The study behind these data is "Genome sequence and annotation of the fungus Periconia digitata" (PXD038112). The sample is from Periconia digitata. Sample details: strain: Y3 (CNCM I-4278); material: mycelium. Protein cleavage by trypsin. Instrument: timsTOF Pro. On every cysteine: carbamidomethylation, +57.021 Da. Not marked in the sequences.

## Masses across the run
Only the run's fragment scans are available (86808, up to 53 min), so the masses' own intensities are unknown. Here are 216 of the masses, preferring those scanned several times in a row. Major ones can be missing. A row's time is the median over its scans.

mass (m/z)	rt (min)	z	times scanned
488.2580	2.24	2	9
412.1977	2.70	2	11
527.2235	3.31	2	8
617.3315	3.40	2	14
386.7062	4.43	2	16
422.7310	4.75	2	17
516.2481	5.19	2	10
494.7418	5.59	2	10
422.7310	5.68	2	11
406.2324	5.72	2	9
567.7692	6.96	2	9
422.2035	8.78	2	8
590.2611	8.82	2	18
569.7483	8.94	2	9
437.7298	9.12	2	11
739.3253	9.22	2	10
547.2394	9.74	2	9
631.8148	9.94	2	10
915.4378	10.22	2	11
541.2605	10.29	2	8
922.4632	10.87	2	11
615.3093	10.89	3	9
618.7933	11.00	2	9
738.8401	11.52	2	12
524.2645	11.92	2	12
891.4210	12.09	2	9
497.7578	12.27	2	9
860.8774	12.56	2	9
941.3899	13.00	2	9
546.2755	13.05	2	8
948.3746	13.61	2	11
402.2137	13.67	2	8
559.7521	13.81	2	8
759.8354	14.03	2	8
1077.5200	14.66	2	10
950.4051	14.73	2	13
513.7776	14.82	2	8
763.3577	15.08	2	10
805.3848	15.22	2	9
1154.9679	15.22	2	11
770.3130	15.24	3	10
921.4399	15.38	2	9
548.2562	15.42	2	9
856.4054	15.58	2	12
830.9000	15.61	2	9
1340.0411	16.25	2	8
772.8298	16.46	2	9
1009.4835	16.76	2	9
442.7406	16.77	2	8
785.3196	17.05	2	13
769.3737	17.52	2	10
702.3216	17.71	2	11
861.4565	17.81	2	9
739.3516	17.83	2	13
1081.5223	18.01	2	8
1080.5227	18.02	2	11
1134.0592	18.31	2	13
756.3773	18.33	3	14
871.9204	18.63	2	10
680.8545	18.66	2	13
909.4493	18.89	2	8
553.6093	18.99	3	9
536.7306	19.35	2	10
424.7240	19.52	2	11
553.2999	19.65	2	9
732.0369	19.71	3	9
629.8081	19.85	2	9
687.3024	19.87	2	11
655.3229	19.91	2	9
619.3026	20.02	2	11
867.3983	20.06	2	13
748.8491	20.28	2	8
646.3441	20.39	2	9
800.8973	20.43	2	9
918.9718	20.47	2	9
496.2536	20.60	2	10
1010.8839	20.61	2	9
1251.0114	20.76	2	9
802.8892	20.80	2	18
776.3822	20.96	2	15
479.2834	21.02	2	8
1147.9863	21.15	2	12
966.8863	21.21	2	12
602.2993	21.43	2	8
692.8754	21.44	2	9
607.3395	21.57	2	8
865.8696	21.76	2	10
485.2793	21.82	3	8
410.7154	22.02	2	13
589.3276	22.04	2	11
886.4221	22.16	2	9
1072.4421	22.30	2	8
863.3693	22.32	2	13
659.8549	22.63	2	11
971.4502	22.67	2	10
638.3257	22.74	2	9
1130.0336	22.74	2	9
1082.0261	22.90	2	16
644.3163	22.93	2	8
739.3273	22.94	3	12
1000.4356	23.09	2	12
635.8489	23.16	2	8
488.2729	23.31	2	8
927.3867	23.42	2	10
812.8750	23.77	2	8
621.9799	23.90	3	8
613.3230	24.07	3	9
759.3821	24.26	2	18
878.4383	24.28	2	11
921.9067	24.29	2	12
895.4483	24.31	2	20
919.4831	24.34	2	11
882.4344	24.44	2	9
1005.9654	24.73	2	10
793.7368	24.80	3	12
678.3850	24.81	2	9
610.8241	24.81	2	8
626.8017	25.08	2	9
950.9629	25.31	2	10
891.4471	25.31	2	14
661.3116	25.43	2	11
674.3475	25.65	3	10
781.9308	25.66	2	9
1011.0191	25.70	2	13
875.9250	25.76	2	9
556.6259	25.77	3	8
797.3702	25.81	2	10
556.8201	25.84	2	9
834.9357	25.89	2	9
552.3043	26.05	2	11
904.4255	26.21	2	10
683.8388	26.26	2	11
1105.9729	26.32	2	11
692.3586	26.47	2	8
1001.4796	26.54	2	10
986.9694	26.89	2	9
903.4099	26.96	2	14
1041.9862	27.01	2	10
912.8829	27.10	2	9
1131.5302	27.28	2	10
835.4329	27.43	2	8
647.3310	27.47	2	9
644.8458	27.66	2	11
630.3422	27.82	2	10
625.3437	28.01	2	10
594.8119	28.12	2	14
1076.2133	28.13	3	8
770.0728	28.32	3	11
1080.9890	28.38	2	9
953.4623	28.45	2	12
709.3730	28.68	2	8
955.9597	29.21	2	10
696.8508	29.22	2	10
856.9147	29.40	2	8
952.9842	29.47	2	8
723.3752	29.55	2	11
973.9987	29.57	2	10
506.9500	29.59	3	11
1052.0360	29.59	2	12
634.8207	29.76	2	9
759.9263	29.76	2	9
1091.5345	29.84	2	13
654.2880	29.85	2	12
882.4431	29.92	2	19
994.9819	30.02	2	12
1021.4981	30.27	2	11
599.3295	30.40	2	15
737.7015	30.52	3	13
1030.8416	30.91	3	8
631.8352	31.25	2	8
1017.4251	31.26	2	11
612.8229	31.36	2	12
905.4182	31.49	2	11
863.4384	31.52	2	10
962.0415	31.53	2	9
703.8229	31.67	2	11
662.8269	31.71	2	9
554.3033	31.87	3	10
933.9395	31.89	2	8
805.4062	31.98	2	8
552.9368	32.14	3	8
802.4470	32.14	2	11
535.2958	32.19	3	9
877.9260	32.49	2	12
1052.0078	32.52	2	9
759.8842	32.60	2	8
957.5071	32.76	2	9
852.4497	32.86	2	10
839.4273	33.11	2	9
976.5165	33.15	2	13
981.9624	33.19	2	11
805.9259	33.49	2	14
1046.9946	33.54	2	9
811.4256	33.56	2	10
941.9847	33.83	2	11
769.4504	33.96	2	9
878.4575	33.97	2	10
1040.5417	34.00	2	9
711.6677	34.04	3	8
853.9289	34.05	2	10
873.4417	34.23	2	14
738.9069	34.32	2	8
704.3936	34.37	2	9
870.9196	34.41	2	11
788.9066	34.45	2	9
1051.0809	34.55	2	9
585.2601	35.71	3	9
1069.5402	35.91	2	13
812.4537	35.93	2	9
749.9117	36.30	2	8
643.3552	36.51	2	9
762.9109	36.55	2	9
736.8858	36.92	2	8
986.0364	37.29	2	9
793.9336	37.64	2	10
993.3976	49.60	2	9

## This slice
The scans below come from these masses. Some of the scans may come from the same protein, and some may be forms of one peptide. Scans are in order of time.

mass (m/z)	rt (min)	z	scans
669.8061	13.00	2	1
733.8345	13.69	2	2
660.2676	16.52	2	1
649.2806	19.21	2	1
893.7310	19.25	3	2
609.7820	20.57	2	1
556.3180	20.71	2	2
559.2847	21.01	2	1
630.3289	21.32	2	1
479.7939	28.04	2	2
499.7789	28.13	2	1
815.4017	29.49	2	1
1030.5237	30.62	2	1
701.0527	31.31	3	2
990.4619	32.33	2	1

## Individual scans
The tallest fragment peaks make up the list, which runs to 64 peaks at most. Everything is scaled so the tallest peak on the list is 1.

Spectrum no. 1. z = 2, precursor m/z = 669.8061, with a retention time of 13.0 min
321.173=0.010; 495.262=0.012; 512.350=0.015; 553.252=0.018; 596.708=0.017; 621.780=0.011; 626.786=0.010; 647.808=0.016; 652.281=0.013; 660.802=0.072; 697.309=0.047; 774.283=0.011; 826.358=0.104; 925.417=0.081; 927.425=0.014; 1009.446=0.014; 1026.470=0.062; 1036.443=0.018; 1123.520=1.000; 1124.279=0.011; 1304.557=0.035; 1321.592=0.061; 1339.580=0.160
What each peak is: b5-H2O 495.262, y9-H2O(2+) 553.252, precursor-H2O(2+) 660.802, y5 697.309, y6 826.358, y7 925.417, y8-NH3 1009.446, y8 1026.470, y9 1123.520
Shortlist:
1. SQPTVEEEYTR, probability 0.99

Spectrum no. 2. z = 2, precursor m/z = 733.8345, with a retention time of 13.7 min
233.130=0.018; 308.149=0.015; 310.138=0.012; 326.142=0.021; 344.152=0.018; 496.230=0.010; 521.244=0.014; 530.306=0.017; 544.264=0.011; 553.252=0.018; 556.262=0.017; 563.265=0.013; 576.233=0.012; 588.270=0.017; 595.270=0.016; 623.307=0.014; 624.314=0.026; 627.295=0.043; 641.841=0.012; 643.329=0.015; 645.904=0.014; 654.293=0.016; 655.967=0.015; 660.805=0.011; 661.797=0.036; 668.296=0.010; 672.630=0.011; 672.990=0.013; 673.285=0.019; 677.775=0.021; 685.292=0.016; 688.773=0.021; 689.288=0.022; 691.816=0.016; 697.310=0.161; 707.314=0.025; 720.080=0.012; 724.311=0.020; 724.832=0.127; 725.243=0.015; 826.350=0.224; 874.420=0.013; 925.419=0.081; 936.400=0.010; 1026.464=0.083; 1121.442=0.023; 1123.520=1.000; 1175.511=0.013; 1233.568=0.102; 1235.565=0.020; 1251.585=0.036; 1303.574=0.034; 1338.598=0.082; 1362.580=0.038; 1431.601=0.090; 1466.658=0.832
Relative to scan 1, the neutral mass is about 128.06 Da heavier. Recurring here: scan 1's y5, y6, y7, y8 and y9.
What each peak is: b4-H2O 326.142, b4 344.152, y9-H2O(2+) 553.252, b7-H2O 623.307, y11-H2O(2+) 660.805, y5 697.310, precursor-H2O(2+) 724.832, y6 826.350, y7 925.419, y8 1026.464, y9 1123.520, y10-H2O 1233.568, y10 1251.585, y11 1338.598, precursor 1466.658
Shortlist:
1. GASQPTVEEEYTR, probability 0.99

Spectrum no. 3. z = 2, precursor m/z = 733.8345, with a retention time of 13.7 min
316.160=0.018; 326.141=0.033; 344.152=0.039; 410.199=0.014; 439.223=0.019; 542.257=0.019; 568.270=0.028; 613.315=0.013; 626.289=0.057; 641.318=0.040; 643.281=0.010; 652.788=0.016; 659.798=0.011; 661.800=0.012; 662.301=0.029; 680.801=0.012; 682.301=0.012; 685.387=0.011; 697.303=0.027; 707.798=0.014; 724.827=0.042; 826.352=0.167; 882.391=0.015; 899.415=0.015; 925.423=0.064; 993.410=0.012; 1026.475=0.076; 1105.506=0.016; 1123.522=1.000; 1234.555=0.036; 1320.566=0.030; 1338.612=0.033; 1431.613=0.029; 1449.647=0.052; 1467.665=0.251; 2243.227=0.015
Same precursor as scan 2 and at about the same time. Recurring here: scan 2's b4, y5, y6, y7, y8, y9 and y11.
What each peak is: a4 316.160, b4-H2O 326.141, b4 344.152, y3 439.223, b6 542.257, y4 568.270, y10(2+) 626.289, b7 641.318, y5 697.303, precursor-H2O(2+) 724.827, y6 826.352, b9-NH3 882.391, b9 899.415, y7 925.423, y8 1026.475, y9-H2O 1105.506, y9 1123.522, y10-NH3 1234.555, y11 1338.612
Shortlist:
1. GASQPTVEEEYTR, probability 0.99

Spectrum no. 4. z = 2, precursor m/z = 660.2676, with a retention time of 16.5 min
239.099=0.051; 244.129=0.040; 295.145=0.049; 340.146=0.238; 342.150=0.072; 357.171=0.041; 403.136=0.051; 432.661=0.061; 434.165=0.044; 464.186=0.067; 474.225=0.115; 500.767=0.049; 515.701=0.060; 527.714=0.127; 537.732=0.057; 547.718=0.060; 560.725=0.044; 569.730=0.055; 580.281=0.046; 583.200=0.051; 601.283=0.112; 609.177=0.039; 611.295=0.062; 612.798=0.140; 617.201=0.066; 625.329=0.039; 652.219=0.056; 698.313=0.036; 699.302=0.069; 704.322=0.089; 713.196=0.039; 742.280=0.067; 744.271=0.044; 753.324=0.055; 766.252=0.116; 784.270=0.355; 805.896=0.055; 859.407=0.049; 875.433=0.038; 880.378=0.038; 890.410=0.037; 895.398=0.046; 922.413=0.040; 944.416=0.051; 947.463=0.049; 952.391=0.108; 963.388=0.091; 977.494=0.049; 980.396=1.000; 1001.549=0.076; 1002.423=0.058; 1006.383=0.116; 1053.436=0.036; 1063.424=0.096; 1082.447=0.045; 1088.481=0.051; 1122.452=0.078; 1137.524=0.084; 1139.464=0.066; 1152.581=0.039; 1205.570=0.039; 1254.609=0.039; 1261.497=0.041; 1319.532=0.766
What each peak is: y2 239.099, y3 340.146, b11-H2O(2+) 560.725, b11(2+) 569.730, b7-H2O 766.252, b7 784.270, a9 952.391, b9 980.396, b10-H2O 1063.424, precursor 1319.532
Shortlist:
1. VHDDDDSPVTGY, probability 0.70
2. other, probability 0.30

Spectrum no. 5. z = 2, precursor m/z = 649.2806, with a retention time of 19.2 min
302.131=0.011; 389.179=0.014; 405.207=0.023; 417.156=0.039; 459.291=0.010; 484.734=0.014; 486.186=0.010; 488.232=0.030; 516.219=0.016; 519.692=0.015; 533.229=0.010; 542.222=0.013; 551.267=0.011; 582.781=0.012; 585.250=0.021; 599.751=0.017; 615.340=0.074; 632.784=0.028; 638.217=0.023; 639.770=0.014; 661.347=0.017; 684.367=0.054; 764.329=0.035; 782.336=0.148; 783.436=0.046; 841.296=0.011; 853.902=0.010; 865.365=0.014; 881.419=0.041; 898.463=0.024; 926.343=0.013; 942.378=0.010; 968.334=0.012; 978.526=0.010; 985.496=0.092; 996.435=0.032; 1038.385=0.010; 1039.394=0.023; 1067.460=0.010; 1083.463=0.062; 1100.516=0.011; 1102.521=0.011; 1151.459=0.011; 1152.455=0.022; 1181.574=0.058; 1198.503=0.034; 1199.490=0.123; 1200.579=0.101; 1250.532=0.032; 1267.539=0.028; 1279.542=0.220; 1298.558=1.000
What each peak is: b3 302.131, y3 405.207, b4 417.156, a5 488.232, b5 516.219, y9-H2O(2+) 533.229, b6-H3PO4 585.250, y10(2+) 599.751, y5 615.340, y6-H3PO4 684.367, y6-H2O 764.329, y6 782.336, y7-H3PO4 783.436, y7 881.419, y8-H3PO4 898.463, y9-H3PO4 985.496, y8 996.435, y9 1083.463, y10-H3PO4 1100.516, y10 1198.503
Shortlist:
1. VDSDVS(+79.97)PITER, probability 0.99

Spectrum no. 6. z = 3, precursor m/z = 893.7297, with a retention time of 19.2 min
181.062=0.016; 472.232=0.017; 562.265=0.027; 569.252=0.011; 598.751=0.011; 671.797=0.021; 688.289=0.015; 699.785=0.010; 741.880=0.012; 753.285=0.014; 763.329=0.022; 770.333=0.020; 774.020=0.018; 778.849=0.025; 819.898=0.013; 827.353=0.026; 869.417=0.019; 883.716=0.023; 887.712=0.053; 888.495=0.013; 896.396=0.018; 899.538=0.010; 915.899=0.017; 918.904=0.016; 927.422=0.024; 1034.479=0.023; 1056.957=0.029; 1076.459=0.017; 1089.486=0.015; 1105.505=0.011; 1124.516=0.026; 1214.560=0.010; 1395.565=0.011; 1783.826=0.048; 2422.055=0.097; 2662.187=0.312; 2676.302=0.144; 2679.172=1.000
What each peak is: y9(2+) 562.265, b11-NH3(2+) 598.751, b15-NH3(2+) 770.333, b15(2+) 778.849, b16(2+) 827.353, b18-NH3(2+) 918.904, b18(2+) 927.422, b10 1076.459, y9-H2O 1105.505, y20(2+) 1124.516, y22 2422.055, precursor 2679.172
Shortlist:
1. QESSANNLTMHGASQPTVEEEYTR, probability 0.90

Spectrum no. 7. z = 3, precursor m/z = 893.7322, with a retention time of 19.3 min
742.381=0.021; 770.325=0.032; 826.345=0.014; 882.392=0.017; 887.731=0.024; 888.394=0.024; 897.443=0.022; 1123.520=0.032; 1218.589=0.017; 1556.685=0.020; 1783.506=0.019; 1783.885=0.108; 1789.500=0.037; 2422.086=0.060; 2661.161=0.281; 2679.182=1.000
Relative to scan 2, this peptide measures about 1212.52 Da heavier. Recurring here: that scan's y6 and y9. Moved by the same mass: scan 2's b4 to 1556.685 (b15 here).
What each peak is: b15-NH3(2+) 770.325, y6 826.345, precursor-H2O(3+) 887.731, y9 1123.520, b15 1556.685, y22 2422.086, precursor 2679.182
Shortlist:
1. QESSANNLTMHGASQPTVEEEYTR, probability 0.60
2. other, probability 0.40

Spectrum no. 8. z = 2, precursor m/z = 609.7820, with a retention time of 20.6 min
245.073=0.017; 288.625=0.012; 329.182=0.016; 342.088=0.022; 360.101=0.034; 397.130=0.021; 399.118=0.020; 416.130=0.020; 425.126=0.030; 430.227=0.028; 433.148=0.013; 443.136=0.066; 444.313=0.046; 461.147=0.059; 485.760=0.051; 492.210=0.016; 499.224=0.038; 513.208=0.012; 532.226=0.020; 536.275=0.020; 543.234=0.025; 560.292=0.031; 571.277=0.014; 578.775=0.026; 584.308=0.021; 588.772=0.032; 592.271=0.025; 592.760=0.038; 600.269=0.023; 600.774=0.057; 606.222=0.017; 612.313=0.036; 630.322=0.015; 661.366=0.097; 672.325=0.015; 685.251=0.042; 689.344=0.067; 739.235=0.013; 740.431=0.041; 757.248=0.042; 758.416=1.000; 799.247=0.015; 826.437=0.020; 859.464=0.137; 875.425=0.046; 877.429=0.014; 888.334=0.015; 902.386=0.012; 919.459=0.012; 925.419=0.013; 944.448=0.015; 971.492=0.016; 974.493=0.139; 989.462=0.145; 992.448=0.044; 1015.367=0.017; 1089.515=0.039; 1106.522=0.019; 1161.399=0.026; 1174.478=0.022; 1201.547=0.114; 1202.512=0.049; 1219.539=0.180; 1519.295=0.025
What each peak is: b2 245.073, b3-H2O 342.088, b3 360.101, b4-H2O 443.136, y4 444.313, b4 461.147, precursor-H2O(2+) 600.774, PGCIAL internal 612.313, y6 661.366, y7 758.416, y8 859.464, b8 888.334, y9 974.493, y10 1089.515
Shortlist:
1. EDDTPGCIALK, probability 0.99

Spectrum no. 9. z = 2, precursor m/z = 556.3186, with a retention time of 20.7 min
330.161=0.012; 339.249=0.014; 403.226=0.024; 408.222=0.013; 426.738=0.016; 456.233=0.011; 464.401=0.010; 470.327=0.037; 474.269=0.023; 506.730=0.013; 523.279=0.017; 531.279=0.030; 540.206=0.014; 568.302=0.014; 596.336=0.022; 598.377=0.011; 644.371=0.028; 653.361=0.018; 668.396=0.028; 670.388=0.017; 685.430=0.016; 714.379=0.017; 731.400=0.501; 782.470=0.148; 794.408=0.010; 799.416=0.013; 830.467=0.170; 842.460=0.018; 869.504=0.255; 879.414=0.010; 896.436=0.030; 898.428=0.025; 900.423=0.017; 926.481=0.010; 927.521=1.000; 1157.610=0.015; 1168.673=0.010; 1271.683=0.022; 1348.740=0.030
What each peak is: y4 403.226, y5 531.279, PVSLQA internal 596.336, y6 644.371, y7-NH3 714.379, y7 731.400, y8 830.467, y9 927.521
Shortlist:
1. ALPVSLQAGQK, probability 0.99

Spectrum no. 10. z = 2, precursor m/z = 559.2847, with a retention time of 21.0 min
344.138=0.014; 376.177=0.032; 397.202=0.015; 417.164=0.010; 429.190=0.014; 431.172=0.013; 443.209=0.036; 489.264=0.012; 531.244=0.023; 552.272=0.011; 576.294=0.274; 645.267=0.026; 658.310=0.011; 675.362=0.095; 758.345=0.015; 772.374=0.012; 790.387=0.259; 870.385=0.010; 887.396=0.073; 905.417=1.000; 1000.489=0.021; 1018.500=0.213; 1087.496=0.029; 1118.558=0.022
What each peak is: y3 376.177, b4 443.209, y4 489.264, y5 576.294, y6 675.362, y7-H2O 772.374, y7 790.387, y8-H2O 887.396, y8 905.417, y9-H2O 1000.489, y9 1018.500
Shortlist:
1. VLDDVSLDNK, probability 0.99

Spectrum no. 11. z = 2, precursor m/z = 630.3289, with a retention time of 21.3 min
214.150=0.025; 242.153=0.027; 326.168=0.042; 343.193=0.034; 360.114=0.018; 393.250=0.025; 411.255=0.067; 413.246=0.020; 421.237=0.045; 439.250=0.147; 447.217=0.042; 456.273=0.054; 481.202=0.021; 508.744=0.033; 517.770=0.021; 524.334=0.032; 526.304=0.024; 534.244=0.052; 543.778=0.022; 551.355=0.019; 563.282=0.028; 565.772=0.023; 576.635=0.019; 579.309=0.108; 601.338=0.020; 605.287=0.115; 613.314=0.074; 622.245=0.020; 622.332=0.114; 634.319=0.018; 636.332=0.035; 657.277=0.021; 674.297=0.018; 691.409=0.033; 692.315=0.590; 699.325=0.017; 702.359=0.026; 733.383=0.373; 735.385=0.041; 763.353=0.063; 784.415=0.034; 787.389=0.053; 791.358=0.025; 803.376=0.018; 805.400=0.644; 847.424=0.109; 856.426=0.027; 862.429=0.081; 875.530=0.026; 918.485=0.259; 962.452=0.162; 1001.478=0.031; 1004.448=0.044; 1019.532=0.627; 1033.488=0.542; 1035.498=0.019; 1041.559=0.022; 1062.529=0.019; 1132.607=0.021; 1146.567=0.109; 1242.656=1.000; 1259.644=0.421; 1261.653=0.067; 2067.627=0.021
What each peak is: y5 579.309, y6 636.332, y7 733.383, y8 847.424, y9 962.452, y10 1033.488, y11 1146.567
Shortlist:
1. ILADNPGPSFTK, probability 0.99
Further peaks fit a co-eluting peptide: QITLISASQDGK (2+, m/z 630.84): b3 343.193, y4 447.217, y6 605.287, y7 692.315, y8 805.400, y9 918.485, y10 1019.532, y11 1132.607

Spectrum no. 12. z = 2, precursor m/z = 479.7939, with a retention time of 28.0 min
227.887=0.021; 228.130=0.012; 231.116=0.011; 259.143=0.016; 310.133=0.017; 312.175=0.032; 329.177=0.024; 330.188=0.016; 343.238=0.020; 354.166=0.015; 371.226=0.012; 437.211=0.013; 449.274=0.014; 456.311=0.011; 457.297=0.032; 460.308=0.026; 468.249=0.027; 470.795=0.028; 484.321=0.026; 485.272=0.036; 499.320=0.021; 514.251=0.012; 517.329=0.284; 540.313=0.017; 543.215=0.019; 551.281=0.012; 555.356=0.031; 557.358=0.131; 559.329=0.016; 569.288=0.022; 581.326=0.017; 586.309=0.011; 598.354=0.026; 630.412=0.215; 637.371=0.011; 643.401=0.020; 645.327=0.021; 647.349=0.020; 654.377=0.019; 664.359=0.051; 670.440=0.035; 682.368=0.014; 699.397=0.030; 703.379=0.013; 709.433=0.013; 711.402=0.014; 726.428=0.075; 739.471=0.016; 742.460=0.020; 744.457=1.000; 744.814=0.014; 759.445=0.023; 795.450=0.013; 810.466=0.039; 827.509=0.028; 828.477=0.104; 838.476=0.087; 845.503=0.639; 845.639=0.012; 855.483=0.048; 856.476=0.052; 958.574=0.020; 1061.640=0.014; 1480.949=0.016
What each peak is: NL internal 228.130, b3 329.177, LGSL internal 371.226, y4 460.308, precursor-H2O(2+) 470.795, y5-H2O 499.320, y5 517.329, b6-NH3 569.288, b6 586.309, y6 630.412, b7-NH3 682.368, b7 699.397, y7 744.457, b8-NH3 795.450, y8-NH3 828.477, y8 845.503
Shortlist:
1. LTNLGSLIK, probability 0.99

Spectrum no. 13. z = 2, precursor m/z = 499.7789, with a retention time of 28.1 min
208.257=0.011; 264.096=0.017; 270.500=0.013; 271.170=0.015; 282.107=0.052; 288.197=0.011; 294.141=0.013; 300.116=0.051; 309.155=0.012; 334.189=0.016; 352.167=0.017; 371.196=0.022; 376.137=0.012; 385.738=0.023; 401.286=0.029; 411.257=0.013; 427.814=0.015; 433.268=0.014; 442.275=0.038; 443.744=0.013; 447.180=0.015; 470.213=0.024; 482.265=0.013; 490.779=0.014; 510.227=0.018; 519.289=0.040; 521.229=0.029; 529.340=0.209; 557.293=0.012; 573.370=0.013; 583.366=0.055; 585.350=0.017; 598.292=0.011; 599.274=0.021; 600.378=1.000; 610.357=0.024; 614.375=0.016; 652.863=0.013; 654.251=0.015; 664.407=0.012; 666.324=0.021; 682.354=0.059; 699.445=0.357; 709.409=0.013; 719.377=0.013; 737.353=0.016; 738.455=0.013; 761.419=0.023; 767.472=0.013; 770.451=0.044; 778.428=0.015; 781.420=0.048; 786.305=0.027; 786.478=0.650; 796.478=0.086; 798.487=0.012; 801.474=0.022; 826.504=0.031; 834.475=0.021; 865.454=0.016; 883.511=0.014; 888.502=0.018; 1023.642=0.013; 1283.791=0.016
What each peak is: y2-NH3 271.170, b3-H2O 282.107, y2 288.197, b3 300.116, y3 401.286, y8-H2O(2+) 433.268, y8(2+) 442.275, b5 470.213, precursor-H2O(2+) 490.779, y4 529.340, y5 600.378, y6 699.445, y7 786.478
Shortlist:
1. DPSVAQILR, probability 0.99

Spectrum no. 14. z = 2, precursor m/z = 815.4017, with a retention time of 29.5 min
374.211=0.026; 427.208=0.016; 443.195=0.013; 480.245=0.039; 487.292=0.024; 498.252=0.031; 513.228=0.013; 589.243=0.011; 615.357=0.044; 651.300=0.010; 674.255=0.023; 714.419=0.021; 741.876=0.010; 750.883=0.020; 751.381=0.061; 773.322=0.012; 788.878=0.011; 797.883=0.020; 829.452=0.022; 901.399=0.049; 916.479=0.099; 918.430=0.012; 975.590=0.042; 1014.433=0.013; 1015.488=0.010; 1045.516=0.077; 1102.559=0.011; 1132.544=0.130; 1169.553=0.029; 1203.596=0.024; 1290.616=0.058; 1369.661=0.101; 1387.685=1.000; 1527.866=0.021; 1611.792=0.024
What each peak is: y3 374.211, b4 427.208, b5-H2O 480.245, y4 487.292, b5 498.252, y5 615.357, y6 714.419, y14-H2O(2+) 741.876, y14(2+) 750.883, y7 829.452, y8 916.479, y9 1045.516, y10 1132.544, y11 1203.596, y12 1290.616, y13-H2O 1369.661, y13 1387.685
Shortlist:
1. (+42.01)-SLPSASESDVQLAQR, probability 0.99

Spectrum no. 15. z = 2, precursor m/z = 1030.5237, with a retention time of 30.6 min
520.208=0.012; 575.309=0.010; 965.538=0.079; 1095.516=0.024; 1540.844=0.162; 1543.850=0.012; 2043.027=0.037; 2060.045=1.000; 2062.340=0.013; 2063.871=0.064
What each peak is: b6 520.208, y5 575.309, y9 965.538, b12 1095.516, y15 1540.844, precursor 2060.045
Shortlist:
1. GQGGGYPPPNGLPPPVELASR, probability 0.60
2. other, probability 0.40

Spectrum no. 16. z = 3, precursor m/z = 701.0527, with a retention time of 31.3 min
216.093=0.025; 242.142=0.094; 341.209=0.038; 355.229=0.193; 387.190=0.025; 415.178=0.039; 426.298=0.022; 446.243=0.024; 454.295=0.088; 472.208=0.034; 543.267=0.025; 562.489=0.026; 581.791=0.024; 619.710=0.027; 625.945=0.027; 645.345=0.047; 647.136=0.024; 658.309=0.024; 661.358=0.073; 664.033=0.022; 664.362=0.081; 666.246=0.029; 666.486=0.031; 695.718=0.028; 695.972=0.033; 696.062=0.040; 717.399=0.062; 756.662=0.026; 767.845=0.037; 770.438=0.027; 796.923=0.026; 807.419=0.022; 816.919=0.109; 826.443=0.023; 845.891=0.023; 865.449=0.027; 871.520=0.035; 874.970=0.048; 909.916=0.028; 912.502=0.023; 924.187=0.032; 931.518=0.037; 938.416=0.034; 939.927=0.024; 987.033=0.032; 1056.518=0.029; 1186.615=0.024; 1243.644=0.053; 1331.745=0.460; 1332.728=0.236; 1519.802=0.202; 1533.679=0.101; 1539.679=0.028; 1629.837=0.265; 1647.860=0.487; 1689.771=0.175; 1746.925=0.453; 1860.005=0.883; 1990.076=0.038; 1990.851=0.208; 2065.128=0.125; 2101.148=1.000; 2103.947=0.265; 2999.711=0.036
What each peak is: b3 355.229, b4 454.295, y6 645.345, b7 770.438, y16-NH3(2+) 865.449, y8 871.520, y12 1331.745, y14 1519.802, y15-H2O 1629.837, y15 1647.860, y16 1746.925, y17 1860.005, precursor 2101.148
Shortlist:
1. LQLVQSTPPHELLGNDLVK, probability 0.55
2. other, probability 0.45

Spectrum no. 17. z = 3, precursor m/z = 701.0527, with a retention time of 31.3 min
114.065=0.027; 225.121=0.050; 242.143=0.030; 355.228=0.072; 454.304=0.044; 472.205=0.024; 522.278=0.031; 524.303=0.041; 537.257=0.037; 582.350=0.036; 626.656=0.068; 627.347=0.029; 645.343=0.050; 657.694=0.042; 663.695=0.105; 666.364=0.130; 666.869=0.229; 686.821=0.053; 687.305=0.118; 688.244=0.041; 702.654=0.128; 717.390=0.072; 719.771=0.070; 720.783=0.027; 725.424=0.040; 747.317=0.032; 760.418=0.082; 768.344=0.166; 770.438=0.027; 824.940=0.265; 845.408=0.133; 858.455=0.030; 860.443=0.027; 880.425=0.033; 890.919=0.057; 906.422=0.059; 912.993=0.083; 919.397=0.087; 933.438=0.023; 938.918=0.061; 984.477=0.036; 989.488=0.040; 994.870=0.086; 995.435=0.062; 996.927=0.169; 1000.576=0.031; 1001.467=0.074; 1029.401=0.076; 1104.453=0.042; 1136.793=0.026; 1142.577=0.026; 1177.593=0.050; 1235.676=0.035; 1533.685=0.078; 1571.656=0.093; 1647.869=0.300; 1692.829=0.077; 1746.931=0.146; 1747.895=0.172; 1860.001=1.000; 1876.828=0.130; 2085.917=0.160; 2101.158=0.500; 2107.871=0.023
What each peak is: b2-NH3 225.121, b3 355.228, b4 454.304, b5 582.350, y6-H2O 627.347, y12(2+) 666.364, y14(2+) 760.418, b7 770.438, y9 1000.576, y15 1647.869, y16 1746.931, y17 1860.001, precursor 2101.158
Shortlist:
1. LQLVQSTPPHELLGNDLVK, probability 0.75
2. other, probability 0.25

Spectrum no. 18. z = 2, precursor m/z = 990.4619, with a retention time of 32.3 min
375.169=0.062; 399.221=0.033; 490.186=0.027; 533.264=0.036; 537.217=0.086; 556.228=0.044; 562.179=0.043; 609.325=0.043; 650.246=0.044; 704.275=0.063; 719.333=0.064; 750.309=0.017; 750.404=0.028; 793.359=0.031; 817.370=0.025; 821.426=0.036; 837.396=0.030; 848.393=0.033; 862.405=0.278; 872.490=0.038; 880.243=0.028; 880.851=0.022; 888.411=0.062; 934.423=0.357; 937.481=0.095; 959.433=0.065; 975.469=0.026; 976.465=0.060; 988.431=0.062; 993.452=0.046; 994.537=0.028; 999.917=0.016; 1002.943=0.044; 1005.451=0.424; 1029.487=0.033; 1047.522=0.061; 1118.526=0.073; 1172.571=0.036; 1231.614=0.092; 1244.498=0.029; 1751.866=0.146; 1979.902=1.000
What each peak is: y5 533.264, b6 650.246, y7 719.333, b8 862.405, y9 934.423, b9 975.469, y10-NH3 988.431, y10 1005.451, b10-NH3 1029.487, y11 1118.526, y12 1231.614
Shortlist:
1. ANAYDDVLIASQDAADATR, probability 0.90

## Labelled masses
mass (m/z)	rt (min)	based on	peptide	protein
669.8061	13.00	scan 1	SQPTVEEEYTR	GAT domain-containing protein (A0A9W4UKY4)
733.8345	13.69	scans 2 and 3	GASQPTVEEEYTR	GAT domain-containing protein (A0A9W4UKY4)
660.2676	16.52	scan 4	VHDDDDSPVTGY (uncertain)	GAT domain-containing protein (A0A9W4UKY4), if the peptide is right
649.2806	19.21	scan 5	VDSDVS(+79.97)PITER	GAT domain-containing protein (A0A9W4UKY4)
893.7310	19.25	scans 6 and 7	QESSANNLTMHGASQPTVEEEYTR	GAT domain-containing protein (A0A9W4UKY4)
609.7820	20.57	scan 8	EDDTPGCIALK	Arginine N-methyltransferase 2 (A0A9W4XVI1)
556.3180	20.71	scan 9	ALPVSLQAGQK	GAT domain-containing protein (A0A9W4UKY4)
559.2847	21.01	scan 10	VLDDVSLDNK	Arginine N-methyltransferase 2 (A0A9W4XVI1)
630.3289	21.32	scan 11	ILADNPGPSFTK	GAT domain-containing protein (A0A9W4UKY4)
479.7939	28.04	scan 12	LTNLGSLIK	GAT domain-containing protein (A0A9W4UKY4)
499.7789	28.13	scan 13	DPSVAQILR	GAT domain-containing protein (A0A9W4UKY4)
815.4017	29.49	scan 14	(+42.01)-SLPSASESDVQLAQR	Arginine N-methyltransferase 2 (A0A9W4XVI1)
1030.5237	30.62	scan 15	GQGGGYPPPNGLPPPVELASR (uncertain)	GAT domain-containing protein (A0A9W4UKY4), if the peptide is right
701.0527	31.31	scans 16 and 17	LQLVQSTPPHELLGNDLVK (uncertain)	GAT domain-containing protein (A0A9W4UKY4), if the peptide is right
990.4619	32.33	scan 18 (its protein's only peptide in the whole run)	ANAYDDVLIASQDAADATR	Signal recognition particle subunit SRP68 (A0A9W4U389) (rests on one peptide)

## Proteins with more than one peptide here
- Scans 1, 2, 3, 5, 6, 9, 11, 12 and 13: 8 peptides of GAT domain-containing protein (PDIGIT_LOCUS9675, A0A9W4UKY4). These scans cover residues 7-15, 104-115, 134-142, 371-381, 443-466 and 486-496 of its 503 residues. Scans 4, 7, 15, 16 and 17 may belong here too.
- Scans 8, 10 and 14: 3 peptides of Arginine N-methyltransferase 2 (PDIGIT_LOCUS12539, A0A9W4XVI1). These scans cover residues 2-16, 92-102 and 173-182 of its 399 residues.